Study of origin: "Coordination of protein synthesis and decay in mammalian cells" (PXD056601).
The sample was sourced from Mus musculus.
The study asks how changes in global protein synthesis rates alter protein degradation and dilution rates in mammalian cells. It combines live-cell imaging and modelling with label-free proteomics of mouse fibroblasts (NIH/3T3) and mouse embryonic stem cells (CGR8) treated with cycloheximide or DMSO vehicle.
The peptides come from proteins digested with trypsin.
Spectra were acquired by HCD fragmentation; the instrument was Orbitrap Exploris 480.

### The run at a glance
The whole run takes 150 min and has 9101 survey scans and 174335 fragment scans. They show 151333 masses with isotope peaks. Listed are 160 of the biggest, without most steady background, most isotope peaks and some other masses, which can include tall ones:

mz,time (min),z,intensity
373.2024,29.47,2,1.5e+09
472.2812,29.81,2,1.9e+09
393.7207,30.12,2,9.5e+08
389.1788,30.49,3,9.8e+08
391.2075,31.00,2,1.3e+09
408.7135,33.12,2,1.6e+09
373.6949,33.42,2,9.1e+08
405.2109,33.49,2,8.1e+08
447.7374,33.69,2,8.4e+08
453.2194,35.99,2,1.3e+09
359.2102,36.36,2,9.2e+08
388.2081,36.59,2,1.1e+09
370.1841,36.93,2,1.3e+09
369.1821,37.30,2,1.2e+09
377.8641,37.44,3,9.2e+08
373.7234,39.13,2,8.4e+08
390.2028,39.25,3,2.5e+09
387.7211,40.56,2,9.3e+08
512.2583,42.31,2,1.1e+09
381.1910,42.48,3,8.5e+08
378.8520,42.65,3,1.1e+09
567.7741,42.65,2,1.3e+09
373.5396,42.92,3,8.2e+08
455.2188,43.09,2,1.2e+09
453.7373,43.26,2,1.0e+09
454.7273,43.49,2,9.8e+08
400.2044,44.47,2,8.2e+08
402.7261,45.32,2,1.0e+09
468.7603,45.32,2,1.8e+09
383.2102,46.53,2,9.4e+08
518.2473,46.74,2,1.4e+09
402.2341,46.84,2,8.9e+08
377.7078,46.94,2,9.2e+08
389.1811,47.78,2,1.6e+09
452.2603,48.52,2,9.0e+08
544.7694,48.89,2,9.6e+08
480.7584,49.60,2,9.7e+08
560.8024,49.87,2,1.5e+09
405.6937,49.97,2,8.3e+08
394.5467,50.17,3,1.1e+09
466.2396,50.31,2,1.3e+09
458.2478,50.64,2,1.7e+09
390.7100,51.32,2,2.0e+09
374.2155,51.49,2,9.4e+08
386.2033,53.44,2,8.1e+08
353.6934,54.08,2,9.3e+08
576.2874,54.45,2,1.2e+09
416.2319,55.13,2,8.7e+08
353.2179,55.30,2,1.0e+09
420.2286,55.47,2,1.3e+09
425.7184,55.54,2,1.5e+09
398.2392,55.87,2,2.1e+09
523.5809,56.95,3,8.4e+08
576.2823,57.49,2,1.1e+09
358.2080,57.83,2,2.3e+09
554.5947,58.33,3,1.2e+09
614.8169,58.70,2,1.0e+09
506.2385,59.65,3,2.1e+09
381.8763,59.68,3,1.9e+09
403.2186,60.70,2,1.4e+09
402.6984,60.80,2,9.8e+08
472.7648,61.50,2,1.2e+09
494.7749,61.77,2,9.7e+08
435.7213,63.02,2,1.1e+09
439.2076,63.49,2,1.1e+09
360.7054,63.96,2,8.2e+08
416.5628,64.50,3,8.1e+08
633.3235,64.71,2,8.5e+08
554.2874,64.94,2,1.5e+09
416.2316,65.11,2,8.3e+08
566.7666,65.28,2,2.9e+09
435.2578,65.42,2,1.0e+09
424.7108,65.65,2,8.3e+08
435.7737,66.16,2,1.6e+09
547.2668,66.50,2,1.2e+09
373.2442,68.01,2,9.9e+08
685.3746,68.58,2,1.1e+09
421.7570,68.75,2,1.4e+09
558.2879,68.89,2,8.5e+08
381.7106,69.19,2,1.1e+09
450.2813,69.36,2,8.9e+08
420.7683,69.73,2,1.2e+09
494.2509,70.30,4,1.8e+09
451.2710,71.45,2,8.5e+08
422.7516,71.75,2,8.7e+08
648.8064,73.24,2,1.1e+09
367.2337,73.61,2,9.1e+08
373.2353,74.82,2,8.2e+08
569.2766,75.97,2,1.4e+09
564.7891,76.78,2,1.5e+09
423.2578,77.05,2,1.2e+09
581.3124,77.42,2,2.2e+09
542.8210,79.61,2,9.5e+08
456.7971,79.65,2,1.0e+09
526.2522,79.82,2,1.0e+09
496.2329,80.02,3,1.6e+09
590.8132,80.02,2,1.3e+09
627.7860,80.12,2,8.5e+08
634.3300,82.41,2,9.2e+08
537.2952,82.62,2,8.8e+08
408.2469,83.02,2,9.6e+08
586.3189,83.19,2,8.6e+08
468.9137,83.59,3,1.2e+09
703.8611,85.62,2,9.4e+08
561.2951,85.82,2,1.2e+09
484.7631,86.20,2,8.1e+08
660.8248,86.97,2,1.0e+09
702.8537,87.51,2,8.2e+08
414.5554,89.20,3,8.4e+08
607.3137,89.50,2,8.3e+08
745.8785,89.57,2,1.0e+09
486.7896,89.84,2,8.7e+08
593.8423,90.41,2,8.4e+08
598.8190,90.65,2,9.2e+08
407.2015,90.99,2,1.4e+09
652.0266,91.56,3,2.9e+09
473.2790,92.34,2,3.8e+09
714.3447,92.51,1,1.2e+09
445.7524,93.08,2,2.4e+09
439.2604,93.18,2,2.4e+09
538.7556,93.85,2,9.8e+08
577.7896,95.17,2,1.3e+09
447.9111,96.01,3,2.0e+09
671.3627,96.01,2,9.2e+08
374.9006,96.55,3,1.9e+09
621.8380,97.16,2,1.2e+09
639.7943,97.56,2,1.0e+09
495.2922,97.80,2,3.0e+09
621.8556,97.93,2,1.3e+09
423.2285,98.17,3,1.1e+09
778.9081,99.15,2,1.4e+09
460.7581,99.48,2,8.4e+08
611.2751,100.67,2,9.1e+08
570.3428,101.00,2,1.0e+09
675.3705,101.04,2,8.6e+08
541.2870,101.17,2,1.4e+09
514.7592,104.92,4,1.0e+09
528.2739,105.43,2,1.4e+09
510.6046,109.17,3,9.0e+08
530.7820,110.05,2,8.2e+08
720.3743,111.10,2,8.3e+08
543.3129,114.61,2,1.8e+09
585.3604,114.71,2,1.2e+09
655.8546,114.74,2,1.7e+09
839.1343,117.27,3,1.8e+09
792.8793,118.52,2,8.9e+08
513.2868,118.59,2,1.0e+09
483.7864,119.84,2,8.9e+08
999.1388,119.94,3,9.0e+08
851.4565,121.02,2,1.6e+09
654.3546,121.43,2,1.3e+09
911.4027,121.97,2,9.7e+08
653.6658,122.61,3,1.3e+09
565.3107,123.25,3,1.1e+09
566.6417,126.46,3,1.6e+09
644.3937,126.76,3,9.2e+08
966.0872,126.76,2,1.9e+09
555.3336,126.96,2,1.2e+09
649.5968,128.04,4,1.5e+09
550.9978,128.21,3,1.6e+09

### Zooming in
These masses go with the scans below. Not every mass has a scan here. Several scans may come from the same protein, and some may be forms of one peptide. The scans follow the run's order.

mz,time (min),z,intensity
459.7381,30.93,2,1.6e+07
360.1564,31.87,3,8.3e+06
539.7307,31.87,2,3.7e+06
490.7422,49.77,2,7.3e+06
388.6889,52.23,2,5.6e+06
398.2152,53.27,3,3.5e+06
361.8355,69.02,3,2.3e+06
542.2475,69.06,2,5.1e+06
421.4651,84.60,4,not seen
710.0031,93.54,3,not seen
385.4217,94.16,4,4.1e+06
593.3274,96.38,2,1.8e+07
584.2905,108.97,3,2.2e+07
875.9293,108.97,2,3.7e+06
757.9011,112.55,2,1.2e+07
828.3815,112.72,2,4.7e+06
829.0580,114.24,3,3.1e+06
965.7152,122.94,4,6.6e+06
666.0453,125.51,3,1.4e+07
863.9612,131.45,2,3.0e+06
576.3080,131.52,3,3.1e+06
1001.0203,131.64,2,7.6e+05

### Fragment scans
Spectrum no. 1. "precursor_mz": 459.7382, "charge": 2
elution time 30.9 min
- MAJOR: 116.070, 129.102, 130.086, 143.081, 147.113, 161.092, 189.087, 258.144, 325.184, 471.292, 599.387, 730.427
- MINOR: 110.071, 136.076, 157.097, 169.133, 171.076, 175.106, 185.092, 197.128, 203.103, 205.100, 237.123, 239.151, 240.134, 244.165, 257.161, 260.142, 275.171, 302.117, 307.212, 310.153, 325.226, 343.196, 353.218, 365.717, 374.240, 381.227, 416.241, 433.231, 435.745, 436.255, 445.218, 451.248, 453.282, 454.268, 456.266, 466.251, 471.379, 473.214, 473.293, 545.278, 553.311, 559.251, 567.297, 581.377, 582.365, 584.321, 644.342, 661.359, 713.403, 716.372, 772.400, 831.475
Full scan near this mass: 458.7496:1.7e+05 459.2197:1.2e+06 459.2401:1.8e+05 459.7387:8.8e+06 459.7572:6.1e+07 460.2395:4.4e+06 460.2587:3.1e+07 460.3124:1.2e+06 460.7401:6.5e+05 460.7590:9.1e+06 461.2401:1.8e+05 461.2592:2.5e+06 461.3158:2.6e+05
Assignments:
147.113 → y1
244.165 → y2
381.227 → y3
553.311 → y5
716.372 → y6
203.103 → b2
129.102 → y1-H2O
130.086 → y1-NH3
185.092 → b2-H2O
175.106 → a2
110.071 → imm. H
136.076 → imm. Y
Peptide: TTYTAHPK
Match confidence: 99%
Likely co-fragmented peptide: STMKPVQK, 2+, precursor 459.76. Ions: b2 189.087, y2 275.171, y3 374.240, y4 471.292, b5 545.278, y5 599.387, b6 644.342, y6 730.427, b7 772.400, y7 831.475

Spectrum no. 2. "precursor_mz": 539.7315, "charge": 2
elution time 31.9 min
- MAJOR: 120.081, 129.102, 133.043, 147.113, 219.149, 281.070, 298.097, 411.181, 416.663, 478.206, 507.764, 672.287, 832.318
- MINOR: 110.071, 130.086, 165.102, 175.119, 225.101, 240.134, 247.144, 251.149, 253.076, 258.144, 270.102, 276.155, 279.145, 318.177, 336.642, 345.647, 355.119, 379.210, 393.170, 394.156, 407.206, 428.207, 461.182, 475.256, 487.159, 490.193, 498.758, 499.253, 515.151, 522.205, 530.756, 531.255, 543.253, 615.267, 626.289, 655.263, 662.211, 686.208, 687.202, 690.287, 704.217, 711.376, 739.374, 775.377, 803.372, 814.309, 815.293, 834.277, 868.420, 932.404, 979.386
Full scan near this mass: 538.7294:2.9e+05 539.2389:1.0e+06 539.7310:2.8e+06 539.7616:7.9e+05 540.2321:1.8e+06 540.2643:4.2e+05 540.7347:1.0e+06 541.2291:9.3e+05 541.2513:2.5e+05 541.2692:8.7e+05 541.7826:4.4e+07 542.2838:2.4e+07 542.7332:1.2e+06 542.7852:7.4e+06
Assignments:
147.113 → y1
318.177 → y3
478.206 → y4
615.267 → y5
672.287 → y6
832.318 → y7
416.663 → y7(2+)
979.386 → y8
490.193 → y8(2+)
247.144 → b2
129.102 → y1-H2O
130.086 → y1-NH3
461.182 → y4-NH3
655.263 → y6-NH3
815.293 → y7-NH3
219.149 → a2
270.102 → int(HC(+57.02)-CO)
298.097 → int(HC(+57.02))
355.119 → int(C(+57.02)GH)
515.151 → int(C(+57.02)GHC(+57.02))
110.071 → imm. H
120.081 → imm. F
133.043 → imm. C(cam)
Peptide: VFC(+57.02)GHC(+57.02)GNK
Match confidence: 99%

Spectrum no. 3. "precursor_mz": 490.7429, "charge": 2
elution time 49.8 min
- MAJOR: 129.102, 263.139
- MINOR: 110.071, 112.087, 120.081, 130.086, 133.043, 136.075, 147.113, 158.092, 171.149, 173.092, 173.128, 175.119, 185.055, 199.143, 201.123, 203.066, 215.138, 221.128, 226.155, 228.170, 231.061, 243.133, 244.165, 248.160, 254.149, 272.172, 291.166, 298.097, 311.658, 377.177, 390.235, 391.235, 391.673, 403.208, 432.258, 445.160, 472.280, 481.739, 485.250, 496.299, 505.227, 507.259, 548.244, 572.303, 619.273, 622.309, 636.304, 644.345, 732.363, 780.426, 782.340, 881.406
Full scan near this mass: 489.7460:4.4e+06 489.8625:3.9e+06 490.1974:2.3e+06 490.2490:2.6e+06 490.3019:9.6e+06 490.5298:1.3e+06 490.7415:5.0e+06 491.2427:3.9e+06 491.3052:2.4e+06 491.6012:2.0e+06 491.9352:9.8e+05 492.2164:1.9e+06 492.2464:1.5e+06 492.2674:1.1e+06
Assignments:
175.119 → y1
485.250 → y3
622.309 → y4
311.658 → y4(2+)
782.340 → y5
391.673 → y5(2+)
881.406 → y6
199.143 → b2
158.092 → y1-NH3
171.149 → a2
481.739 → prec-H2O(2+)
110.071 → imm. H
112.087 → imm. R-NH3
120.081 → imm. F
133.043 → imm. C(cam)
136.075 → imm. Y
Peptide: VVC(+57.02)HFYR
Match confidence: 99%

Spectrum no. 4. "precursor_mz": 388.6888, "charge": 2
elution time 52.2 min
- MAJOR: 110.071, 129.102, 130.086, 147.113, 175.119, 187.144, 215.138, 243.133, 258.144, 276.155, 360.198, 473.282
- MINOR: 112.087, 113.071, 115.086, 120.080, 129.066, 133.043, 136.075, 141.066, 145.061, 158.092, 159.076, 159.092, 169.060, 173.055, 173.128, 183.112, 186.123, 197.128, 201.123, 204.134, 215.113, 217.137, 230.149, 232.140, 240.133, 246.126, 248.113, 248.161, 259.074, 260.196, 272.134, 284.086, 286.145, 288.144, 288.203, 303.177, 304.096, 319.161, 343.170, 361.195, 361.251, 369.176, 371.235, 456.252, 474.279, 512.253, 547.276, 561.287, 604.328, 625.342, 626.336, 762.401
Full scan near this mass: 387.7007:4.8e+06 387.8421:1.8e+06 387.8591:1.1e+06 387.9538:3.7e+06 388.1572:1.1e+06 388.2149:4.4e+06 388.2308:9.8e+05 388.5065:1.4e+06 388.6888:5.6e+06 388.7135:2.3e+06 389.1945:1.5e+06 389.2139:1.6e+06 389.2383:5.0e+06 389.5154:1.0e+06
Assignments:
175.119 → y1
232.140 → y2
303.177 → y3
360.198 → y4
473.282 → y5
604.328 → y6
173.055 → b2
304.096 → b3
158.092 → y1-NH3
215.113 → y2-NH3
343.170 → y4-NH3
456.252 → y5-NH3
145.061 → a2
112.087 → imm. R-NH3
Peptide: DGMLGAGR
Match confidence: 99%

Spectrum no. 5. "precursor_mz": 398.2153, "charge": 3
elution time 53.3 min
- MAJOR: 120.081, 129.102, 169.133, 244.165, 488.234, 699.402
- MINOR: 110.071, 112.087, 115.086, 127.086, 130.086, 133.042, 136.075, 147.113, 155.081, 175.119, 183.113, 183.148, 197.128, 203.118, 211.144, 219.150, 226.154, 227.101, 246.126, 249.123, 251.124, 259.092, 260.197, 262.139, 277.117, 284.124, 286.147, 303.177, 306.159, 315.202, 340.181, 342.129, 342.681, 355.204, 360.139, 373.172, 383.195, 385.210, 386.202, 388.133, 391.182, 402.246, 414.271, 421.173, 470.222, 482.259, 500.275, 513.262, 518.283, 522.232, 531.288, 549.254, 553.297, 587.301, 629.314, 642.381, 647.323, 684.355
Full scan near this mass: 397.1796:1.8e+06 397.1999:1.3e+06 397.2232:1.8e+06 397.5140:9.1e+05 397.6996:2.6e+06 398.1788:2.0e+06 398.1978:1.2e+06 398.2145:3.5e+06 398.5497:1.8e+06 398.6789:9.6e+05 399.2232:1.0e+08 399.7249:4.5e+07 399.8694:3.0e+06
Assignments:
175.119 → y1
303.177 → y2
402.246 → y3
531.288 → y4
386.202 → b3
286.147 → y2-NH3
120.081 → b2-H2O(2+)
421.173 → int(QEY)
112.087 → imm. R-NH3
136.075 → imm. Y
Peptide: KQEYLEVQR
Match confidence: 99%

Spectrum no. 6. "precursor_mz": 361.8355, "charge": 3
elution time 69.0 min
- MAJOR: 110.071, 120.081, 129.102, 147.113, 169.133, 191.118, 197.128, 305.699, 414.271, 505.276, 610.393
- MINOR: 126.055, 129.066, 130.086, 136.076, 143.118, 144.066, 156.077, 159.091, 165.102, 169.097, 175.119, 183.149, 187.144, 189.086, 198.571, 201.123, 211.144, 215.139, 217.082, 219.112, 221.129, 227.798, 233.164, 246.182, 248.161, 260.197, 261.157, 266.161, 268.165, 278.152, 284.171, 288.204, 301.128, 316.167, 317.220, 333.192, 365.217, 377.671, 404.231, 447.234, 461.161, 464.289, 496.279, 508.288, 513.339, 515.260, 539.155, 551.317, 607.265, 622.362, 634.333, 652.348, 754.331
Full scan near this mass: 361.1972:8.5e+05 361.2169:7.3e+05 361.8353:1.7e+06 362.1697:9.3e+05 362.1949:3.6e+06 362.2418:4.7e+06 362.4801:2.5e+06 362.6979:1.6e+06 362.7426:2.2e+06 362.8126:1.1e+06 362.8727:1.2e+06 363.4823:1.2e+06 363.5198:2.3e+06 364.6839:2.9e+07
Assignments:
147.113 → y1
284.171 → y2
447.234 → y3
607.265 → y4
754.331 → y5
377.671 → y5(2+)
217.082 → b2
129.102 → y1-H2O
130.086 → y1-NH3
266.161 → y2-H2O
189.086 → a2
461.161 → int(C(+57.02)YH)
110.071 → imm. H
120.081 → imm. F
136.076 → imm. Y
Peptide: DTLFC(+57.02)YHK
Match confidence: 99%

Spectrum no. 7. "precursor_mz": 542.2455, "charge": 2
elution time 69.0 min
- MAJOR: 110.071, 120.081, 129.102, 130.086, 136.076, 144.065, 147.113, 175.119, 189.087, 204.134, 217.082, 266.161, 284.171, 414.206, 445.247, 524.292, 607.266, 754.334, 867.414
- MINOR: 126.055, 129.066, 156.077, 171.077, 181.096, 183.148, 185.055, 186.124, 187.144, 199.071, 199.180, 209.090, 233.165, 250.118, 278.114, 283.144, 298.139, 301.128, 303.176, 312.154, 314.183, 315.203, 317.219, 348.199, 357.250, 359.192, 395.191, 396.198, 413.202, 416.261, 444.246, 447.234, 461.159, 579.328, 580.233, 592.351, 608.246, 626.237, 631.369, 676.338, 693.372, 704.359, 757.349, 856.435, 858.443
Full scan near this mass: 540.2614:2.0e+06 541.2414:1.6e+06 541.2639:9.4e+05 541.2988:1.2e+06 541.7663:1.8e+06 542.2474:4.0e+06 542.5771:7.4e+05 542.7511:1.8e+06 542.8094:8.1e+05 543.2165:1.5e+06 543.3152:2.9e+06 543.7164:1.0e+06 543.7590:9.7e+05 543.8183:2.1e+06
Same neutral mass as scan 6, at another charge and at about the same time. The peaks in common include that scan's b2, y1, y2, y3, y4 and y5.
Assignments:
147.113 → y1
284.171 → y2
447.234 → y3
607.266 → y4
754.334 → y5
867.414 → y6
217.082 → b2
129.102 → y1-H2O
130.086 → y1-NH3
266.161 → y2-H2O
199.071 → b2-H2O
312.154 → b3-H2O
189.087 → a2
301.128 → int(YH)
461.159 → int(C(+57.02)YH)
110.071 → imm. H
120.081 → imm. F
136.076 → imm. Y
Peptide: DTLFC(+57.02)YHK
Match confidence: 90%

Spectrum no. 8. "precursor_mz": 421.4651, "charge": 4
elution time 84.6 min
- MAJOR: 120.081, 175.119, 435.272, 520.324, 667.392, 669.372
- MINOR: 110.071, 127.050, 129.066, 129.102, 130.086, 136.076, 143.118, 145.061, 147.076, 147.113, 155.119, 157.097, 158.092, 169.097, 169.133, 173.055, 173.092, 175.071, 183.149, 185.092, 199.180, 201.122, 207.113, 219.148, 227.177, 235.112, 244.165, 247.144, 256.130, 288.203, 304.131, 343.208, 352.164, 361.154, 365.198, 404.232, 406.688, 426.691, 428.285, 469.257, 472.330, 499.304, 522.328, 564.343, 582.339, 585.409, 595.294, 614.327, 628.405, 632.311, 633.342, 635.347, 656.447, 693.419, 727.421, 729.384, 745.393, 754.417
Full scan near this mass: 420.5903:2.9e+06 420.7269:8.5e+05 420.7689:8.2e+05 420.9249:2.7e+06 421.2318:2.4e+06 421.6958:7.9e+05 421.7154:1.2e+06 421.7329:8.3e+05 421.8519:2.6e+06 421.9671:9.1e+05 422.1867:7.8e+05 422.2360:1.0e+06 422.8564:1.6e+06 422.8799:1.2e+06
Assignments:
175.119 → y1
343.208 → y3
595.294 → y5
426.691 → y7(2+)
352.164 → b3
635.347 → b6
158.092 → y1-NH3
110.071 → imm. H
Peptide: DVHLGLPVPC(+57.02)HDPAR
Match confidence: 90%

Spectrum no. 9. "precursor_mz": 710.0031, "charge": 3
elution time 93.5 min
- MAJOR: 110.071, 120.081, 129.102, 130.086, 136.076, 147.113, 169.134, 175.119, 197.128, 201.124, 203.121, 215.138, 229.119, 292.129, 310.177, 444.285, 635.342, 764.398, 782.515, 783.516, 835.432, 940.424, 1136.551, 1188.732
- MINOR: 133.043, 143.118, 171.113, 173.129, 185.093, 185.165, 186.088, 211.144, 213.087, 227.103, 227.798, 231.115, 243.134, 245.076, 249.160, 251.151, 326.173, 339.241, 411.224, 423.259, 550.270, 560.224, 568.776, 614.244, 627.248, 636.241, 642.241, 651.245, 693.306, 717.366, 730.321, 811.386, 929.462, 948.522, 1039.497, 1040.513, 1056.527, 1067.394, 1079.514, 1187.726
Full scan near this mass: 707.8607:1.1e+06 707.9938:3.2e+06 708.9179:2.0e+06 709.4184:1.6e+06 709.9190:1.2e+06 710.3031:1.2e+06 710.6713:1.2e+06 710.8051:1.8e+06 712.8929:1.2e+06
Assignments:
147.113 → y1
310.177 → y2
411.224 → y3
811.386 → y7
940.424 → y8
1039.497 → y9
1136.551 → y10
568.776 → y10(2+)
201.124 → b2
730.321 → b7
129.102 → y1-H2O
130.086 → y1-NH3
173.129 → a2
326.173 → int(PVE)
136.076 → imm. Y
Peptide: ISDVEGEYVPVEGDEVTYK
Match confidence: 99%

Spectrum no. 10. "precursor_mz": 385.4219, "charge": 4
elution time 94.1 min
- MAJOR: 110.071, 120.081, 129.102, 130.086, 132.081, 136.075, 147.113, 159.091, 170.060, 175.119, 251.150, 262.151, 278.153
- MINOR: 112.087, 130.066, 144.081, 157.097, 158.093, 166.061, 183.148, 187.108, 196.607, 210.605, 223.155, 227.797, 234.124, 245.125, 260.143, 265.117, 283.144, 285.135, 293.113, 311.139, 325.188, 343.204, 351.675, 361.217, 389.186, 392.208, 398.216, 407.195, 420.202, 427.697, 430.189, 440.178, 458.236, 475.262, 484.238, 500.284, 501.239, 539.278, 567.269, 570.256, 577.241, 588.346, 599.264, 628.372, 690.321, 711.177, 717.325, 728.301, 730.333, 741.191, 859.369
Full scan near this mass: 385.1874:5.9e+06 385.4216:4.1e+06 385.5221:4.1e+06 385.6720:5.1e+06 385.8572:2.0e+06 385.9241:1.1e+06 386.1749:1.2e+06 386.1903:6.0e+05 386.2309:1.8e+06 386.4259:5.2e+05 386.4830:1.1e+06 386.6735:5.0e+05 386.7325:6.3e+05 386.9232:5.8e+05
Assignments: nothing assigned
Peptide: no reliable match

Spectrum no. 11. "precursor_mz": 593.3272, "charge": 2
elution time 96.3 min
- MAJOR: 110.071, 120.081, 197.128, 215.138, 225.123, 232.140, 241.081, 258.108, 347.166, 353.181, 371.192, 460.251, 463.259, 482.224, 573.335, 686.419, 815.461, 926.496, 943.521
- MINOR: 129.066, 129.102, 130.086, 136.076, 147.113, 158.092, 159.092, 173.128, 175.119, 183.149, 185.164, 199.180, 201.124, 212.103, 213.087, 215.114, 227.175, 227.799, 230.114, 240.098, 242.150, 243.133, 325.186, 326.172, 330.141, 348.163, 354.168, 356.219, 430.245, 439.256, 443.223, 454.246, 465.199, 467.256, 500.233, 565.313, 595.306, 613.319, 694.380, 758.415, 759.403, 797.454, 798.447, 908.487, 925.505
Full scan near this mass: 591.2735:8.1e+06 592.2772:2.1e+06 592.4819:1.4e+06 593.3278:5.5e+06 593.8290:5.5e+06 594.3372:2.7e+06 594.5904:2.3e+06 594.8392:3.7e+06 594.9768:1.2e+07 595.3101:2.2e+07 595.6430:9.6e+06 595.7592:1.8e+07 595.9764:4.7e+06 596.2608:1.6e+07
Assignments:
175.119 → y1
232.140 → y2
347.166 → y3
460.251 → y4
573.335 → y5
686.419 → y6
815.461 → y7
943.521 → y8
243.133 → b2
371.192 → b3
500.233 → b4
613.319 → b5
158.092 → y1-NH3
215.114 → y2-NH3
330.141 → y3-NH3
443.223 → y4-NH3
797.454 → y7-H2O
925.505 → y8-H2O
926.496 → y8-NH3
463.259 → y8-H2O(2+)
225.123 → b2-H2O
353.181 → b3-H2O
354.168 → b3-NH3
482.224 → b4-H2O
595.306 → b5-H2O
215.138 → a2
199.180 → int(LL-CO)
227.175 → int(LL)
230.114 → int(QE-CO)
240.098 → int(QE-H2O)
242.150 → int(LQ)
258.108 → int(QE)
356.219 → int(ELL)
Peptide: ELQELLIDGR
Match confidence: 99%

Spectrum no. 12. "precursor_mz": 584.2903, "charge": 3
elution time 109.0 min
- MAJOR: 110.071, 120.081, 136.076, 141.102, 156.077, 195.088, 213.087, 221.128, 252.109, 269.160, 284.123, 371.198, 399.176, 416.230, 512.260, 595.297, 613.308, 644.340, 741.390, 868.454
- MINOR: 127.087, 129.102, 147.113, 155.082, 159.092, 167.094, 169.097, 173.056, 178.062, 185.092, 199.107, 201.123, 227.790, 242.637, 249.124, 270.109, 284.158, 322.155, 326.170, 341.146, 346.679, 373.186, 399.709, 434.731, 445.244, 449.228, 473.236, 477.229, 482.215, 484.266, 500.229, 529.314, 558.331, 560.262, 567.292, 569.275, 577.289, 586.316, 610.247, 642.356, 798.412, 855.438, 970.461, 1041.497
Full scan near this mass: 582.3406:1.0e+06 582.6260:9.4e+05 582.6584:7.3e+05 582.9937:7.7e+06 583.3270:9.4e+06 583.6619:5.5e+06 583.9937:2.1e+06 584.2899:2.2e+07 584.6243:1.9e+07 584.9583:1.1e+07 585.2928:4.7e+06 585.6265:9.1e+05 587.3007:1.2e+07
Assignments:
156.077 → y1
269.160 → y2
416.230 → y3
529.314 → y4
644.340 → y5
741.390 → y6
371.198 → y6(2+)
798.412 → y7
399.709 → y7(2+)
855.438 → y8
970.461 → y9
1041.497 → y10
195.088 → b2
252.109 → b3
399.176 → b4
512.260 → b5
613.308 → b6
477.229 → b10(2+)
595.297 → b6-H2O
346.679 → b7-H2O(2+)
167.094 → a2
484.266 → a5
127.087 → int(GP-CO)
141.102 → int(PA-CO)
155.082 → int(GP)
169.097 → int(PA)
173.056 → int(DG)
185.092 → int(PD-CO)
199.107 → int(TP)
213.087 → int(PD)
270.109 → int(GPD)
284.123 → int(PAD)
326.170 → int(PDI)
341.146 → int(PADG)
473.236 → int(PDIF)
110.071 → imm. H
120.081 → imm. F
Peptide: GHGFITPADGGPDIFLH
Match confidence: 99%

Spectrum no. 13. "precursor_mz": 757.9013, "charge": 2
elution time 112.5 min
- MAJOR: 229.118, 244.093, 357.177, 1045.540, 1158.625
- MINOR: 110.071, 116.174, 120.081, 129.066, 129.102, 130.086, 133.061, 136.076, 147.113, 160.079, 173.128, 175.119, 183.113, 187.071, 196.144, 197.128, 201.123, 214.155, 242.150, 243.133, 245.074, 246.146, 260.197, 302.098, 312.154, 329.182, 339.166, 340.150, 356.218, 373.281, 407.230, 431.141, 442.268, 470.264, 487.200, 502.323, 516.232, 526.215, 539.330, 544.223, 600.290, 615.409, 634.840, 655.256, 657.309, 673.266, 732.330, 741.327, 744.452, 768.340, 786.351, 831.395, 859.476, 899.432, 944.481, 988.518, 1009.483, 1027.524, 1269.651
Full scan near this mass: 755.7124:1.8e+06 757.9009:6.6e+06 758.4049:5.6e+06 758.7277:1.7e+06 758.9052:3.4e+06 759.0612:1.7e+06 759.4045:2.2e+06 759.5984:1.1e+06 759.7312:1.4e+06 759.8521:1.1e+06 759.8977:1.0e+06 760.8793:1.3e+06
Assignments:
147.113 → y1
260.197 → y2
373.281 → y3
502.323 → y4
615.409 → y5
744.452 → y6
859.476 → y7
988.518 → y8
1045.540 → y9
1158.625 → y10
229.118 → b2
357.177 → b3
470.264 → b4
129.102 → y1-H2O
130.086 → y1-NH3
1027.524 → y9-H2O
1269.651 → y11-NH3
634.840 → y11-H2O(2+)
339.166 → b3-H2O
340.150 → b3-NH3
201.123 → a2
329.182 → a3
442.268 → a4
187.071 → int(GE)
214.155 → int(QI-CO)
242.150 → int(QI)
243.133 → int(EL)
244.093 → int(DQ)
302.098 → int(GED)
356.218 → int(LEL)
431.141 → int(GEDE)
487.200 → int(EDEL)
Peptide: LDQIGEDELELLK
Match confidence: 99%

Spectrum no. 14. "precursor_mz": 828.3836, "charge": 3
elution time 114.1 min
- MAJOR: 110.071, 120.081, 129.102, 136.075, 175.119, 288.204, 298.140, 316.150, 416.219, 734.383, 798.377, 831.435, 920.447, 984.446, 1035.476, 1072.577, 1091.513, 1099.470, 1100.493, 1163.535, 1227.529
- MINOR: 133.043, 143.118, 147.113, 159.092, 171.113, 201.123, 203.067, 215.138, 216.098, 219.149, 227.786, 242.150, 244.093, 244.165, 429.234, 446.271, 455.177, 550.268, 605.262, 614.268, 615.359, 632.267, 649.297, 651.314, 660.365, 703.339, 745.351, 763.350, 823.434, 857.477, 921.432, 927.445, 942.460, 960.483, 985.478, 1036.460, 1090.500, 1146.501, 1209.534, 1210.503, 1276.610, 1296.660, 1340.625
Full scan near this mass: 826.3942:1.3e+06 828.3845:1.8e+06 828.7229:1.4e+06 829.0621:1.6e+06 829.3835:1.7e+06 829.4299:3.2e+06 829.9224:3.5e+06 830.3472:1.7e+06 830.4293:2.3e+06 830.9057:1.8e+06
Assignments: nothing assigned
Peptide: no peptide assigned

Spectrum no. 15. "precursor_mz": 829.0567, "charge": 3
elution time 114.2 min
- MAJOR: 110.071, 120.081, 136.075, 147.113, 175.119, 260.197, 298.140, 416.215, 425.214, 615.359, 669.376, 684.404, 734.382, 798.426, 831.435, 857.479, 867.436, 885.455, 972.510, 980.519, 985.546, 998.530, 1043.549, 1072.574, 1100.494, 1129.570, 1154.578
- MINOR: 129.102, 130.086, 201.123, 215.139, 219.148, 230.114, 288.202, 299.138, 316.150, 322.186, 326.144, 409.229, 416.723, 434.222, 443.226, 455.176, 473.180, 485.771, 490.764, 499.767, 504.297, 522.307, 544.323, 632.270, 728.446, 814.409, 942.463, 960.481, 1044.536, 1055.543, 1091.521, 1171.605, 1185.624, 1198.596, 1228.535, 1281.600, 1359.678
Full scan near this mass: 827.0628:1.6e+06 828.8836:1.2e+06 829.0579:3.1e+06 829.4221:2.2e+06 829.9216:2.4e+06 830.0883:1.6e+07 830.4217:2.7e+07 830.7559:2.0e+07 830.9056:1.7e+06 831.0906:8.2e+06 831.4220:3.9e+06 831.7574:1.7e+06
Assignments:
147.113 → y1
734.382 → y6
831.435 → y7
960.481 → y8
1091.521 → y9
632.270 → b6
129.102 → y1-H2O
130.086 → y1-NH3
814.409 → y7-NH3
942.463 → y8-H2O
120.081 → imm. F
136.075 → imm. Y
Peptide: LGC(+57.02)SDVINYSGNLMEPPFQSQK with an M+1 precursor
Match confidence: 85%

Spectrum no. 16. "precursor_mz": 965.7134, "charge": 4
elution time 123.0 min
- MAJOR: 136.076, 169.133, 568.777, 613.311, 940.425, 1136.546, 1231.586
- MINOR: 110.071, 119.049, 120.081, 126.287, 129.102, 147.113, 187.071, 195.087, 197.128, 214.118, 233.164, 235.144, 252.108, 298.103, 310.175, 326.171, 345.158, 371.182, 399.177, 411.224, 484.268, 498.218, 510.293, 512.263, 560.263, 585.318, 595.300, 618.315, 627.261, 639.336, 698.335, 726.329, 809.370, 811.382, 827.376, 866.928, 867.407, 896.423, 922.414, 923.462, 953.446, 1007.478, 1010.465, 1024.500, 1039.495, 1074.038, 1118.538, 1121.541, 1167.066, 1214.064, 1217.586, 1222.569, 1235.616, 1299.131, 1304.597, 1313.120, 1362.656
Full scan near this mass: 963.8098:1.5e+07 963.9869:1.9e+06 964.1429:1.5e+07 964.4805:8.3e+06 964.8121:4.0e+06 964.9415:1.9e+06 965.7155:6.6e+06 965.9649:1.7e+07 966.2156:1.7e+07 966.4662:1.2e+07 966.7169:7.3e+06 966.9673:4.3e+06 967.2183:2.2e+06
Against scan 9, the neutral mass is about 1731.84 Da heavier. Shared peaks include scan 9's y1, y2, y3, y7, y8, y9, y10 and y10(2+).
Assignments:
147.113 → y1
310.175 → y2
411.224 → y3
510.293 → y4
639.336 → y5
811.382 → y7
940.425 → y8
1039.495 → y9
1136.546 → y10
568.777 → y10(2+)
1235.616 → y11
618.315 → y11(2+)
195.087 → b2
252.108 → b3
399.177 → b4
512.263 → b5
613.311 → b6
896.423 → b9
953.446 → b10
1010.465 → b11
866.928 → b17(2+)
923.462 → b18(2+)
1024.500 → b20(2+)
1074.038 → b21(2+)
1167.066 → b23(2+)
1231.586 → b24(2+)
1313.120 → b25(2+)
1362.656 → b26(2+)
129.102 → y1-H2O
922.414 → y8-H2O
1118.538 → y10-H2O
560.263 → y10-NH3(2+)
595.300 → b6-H2O
371.182 → a4
484.268 → a5
585.318 → a6
169.133 → int(VP-CO)
187.071 → int(AD)
197.128 → int(VP)
326.171 → int(PDI)
498.218 → int(PVEGD)
627.261 → int(PVEGDE)
110.071 → imm. H
120.081 → imm. F
136.076 → imm. Y
Peptide: GHGFITPADGGPDIFLHISDVEGEYVPVEGDEVTYK
Match confidence: 99%

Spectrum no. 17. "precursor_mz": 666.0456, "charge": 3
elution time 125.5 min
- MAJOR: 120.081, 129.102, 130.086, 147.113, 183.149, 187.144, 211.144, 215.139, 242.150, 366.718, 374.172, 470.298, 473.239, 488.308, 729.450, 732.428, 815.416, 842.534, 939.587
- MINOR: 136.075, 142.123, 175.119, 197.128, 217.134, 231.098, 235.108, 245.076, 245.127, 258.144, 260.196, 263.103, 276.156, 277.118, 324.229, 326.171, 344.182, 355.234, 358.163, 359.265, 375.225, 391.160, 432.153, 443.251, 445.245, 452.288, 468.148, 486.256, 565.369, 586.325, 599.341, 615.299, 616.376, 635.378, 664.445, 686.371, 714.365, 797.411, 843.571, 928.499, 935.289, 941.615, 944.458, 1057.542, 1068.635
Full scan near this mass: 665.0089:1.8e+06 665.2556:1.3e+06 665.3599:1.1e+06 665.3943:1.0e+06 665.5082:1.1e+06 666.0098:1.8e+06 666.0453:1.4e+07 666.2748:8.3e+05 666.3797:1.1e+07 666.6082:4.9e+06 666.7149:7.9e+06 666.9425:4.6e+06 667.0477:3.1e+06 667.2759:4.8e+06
Assignments:
147.113 → y1
276.156 → y2
375.225 → y3
488.308 → y4
729.450 → y6
842.534 → y7
939.587 → y8
470.298 → y8(2+)
1068.635 → y9
215.139 → b2
344.182 → b3
443.251 → b4
686.371 → b6
815.416 → b7
928.499 → b8
1057.542 → b9
129.102 → y1-H2O
130.086 → y1-NH3
258.144 → y2-H2O
599.341 → y5-NH3
197.128 → b2-H2O
326.171 → b3-H2O
797.411 → b7-H2O
187.144 → a2
183.149 → int(PL-CO)
211.144 → int(PL)
231.098 → int(TE)
242.150 → int(LQ)
245.076 → int(DE)
324.229 → int(PLL)
355.234 → int(LLQ)
358.163 → int(DEL)
452.288 → int(PLLQ)
486.256 → int(KDEL)
565.369 → int(PLLQL)
Peptide: LTEVKDELEPLLQLVEK
Match confidence: 99%

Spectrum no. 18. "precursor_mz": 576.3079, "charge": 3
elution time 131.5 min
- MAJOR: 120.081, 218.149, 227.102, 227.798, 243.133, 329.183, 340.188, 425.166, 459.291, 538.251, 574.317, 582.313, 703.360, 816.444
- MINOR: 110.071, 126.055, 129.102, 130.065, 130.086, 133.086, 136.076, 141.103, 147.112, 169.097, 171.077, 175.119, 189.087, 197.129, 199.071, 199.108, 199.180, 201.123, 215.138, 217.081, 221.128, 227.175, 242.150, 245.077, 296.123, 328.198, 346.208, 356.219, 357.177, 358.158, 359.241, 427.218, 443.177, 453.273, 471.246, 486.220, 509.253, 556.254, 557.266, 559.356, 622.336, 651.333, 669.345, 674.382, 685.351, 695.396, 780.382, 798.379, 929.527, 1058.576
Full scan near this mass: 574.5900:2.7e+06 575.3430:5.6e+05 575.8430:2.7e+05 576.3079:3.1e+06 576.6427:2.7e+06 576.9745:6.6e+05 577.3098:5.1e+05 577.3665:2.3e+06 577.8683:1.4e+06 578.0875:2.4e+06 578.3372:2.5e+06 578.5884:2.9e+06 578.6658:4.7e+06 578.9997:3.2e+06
Assignments:
147.112 → y1
218.149 → y2
346.208 → y3
459.291 → y4
574.317 → y5
703.360 → y6
816.444 → y7
929.527 → y8
1058.576 → y9
217.081 → b2
443.177 → b4
556.254 → b5
669.345 → b6
798.379 → b7
129.102 → y1-H2O
130.086 → y1-NH3
201.123 → y2-NH3
328.198 → y3-H2O
329.183 → y3-NH3
685.351 → y6-H2O
199.071 → b2-H2O
296.123 → b3-H2O
425.166 → b4-H2O
538.251 → b5-H2O
651.333 → b6-H2O
780.382 → b7-H2O
189.087 → a2
199.108 → int(PE-CO)
199.180 → int(LL-CO)
215.138 → int(EL-CO)
227.102 → int(PE)
227.175 → int(LL)
242.150 → int(LQ)
243.133 → int(EL)
245.077 → int(ED)
340.188 → int(PEL)
356.219 → int(ELL)
357.177 → int(DLQ)
358.158 → int(IED)
427.218 → int(SPEL)
471.246 → int(LIED)
486.220 → int(EDLQ)
582.313 → int(PELLE)
695.396 → int(PELLEL)
Peptide: ESPELLELIEDLQAK
Match confidence: 99%

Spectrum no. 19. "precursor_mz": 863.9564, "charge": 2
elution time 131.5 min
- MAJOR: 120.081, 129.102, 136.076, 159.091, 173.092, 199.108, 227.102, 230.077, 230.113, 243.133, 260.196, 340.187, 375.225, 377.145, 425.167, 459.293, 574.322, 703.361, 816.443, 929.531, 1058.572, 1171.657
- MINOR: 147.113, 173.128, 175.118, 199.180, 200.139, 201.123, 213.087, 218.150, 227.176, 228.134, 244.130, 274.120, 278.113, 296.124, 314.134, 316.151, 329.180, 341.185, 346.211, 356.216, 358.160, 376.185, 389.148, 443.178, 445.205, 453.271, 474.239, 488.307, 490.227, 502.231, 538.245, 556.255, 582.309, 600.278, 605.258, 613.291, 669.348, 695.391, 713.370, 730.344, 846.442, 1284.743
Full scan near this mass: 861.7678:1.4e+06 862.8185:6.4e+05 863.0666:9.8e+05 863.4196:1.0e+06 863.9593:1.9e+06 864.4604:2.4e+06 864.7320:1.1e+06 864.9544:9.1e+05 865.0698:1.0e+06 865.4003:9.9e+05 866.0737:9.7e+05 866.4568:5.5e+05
Same neutral mass as scan 18, in a different charge state and at about the same time. The peaks in common include that scan's y2, y3, y4, y5, y6, y7, y8 and y9.
Assignments:
147.113 → y1
218.150 → y2
346.211 → y3
459.293 → y4
574.322 → y5
703.361 → y6
816.443 → y7
929.531 → y8
1058.572 → y9
1171.657 → y10
1284.743 → y11
314.134 → b3
443.178 → b4
556.255 → b5
669.348 → b6
129.102 → y1-H2O
200.139 → y2-H2O
201.123 → y2-NH3
329.180 → y3-NH3
296.124 → b3-H2O
425.167 → b4-H2O
538.245 → b5-H2O
340.187 → int(PEL)
356.216 → int(ELL)
358.160 → int(IED)
453.271 → int(PELL)
Peptide: ESPELLELIEDLQAK
Match confidence: 98%

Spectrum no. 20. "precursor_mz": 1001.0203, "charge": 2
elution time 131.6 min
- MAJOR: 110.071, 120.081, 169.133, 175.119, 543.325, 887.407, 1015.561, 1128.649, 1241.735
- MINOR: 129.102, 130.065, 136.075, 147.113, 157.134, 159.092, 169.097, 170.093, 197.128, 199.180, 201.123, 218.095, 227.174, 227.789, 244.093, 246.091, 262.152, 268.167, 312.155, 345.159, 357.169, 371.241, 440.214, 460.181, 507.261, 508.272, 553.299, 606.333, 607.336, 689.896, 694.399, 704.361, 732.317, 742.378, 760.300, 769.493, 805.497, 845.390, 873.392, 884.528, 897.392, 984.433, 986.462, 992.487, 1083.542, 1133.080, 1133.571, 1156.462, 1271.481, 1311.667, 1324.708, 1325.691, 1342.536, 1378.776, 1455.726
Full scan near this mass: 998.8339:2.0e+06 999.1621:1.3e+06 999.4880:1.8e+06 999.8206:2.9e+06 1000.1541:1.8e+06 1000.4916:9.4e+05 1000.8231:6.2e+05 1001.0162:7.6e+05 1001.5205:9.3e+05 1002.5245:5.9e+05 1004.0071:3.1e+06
Assignments:
175.119 → y1
262.152 → y2
543.325 → y5
769.493 → y7
884.528 → y8
1015.561 → y9
1128.649 → y10
1241.735 → y11
1378.776 → y12
689.896 → y12(2+)
246.091 → b2
345.159 → b3
460.181 → b4
760.300 → b6
873.392 → b7
986.462 → b8
218.095 → a2
732.317 → a6
992.487 → prec-NH3(2+)
169.097 → int(PA)
199.180 → int(LI-CO)
201.123 → int(IS)
227.174 → int(LI)
110.071 → imm. H
136.075 → imm. Y
Peptide: NMVDYHLIMDLIPAISR
Match confidence: 99%

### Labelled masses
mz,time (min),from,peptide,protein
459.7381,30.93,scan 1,TTYTAHPK,Hgs
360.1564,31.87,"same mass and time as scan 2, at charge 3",VFC(+57.02)GHC(+57.02)GNK,Nob1
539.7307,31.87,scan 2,VFC(+57.02)GHC(+57.02)GNK,Nob1
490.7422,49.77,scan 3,VVC(+57.02)HFYR,Txndc9
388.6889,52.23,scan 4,DGMLGAGR,Nob1
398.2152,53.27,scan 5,KQEYLEVQR,Hgs
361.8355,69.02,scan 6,DTLFC(+57.02)YHK,Nat10
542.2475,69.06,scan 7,DTLFC(+57.02)YHK,Nat10
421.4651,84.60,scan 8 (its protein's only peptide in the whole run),DVHLGLPVPC(+57.02)HDPAR,Ufsp1 (rests on one peptide)
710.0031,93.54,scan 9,ISDVEGEYVPVEGDEVTYK,Carhsp1
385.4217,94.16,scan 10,unknown,-
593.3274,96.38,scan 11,ELQELLIDGR,Nob1
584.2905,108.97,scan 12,GHGFITPADGGPDIFLH,Carhsp1
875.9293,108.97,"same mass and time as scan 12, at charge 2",GHGFITPADGGPDIFLH,Carhsp1
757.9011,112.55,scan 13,LDQIGEDELELLK,Txndc9
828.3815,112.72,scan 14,unknown,-
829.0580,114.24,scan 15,LGC(+57.02)SDVINYSGNLMEPPFQSQK with an M+1 precursor,Txndc9
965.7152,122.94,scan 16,GHGFITPADGGPDIFLHISDVEGEYVPVEGDEVTYK,Carhsp1
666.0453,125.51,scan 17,LTEVKDELEPLLQLVEK,Utp3
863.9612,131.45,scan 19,ESPELLELIEDLQAK,Utp3
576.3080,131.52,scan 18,ESPELLELIEDLQAK,Utp3
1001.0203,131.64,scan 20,NMVDYHLIMDLIPAISR,Nat10

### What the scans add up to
- Scans 1 and 5: 2 peptides of Hepatocyte growth factor-regulated tyrosine kinase substrate (Hgs, Q99LI8). These scans cover residues 284-291 and 519-527 of its 775 residues.
- Scans 2, 4 and 11: 3 peptides of RNA-binding protein NOB1 (Nob1, Q8BW10). These scans cover residues 171-180, 274-282 and 380-387 of its 403 residues.
- Scans 3, 13 and 15: 3 peptides of Thioredoxin domain-containing protein 9 (Txndc9, Q9CQ79). These scans cover residues 36-48, 92-98 and 179-200 of its 226 residues.
- Scans 6, 7 and 20: 2 peptides of RNA cytidine acetyltransferase (Nat10, Q8K224). These scans cover residues 513-520 and 831-847 of its 1024 residues.
- Scans 9, 12 and 16: 3 peptides of Calcium-regulated heat stable protein 1 (Carhsp1, Q9CR86). These scans cover residues 76-111 of its 148 residues.
- Scans 17, 18 and 19: 2 peptides of Something about silencing protein 10 (Utp3, Q9JI13). These scans cover residues 218-249 of its 469 residues.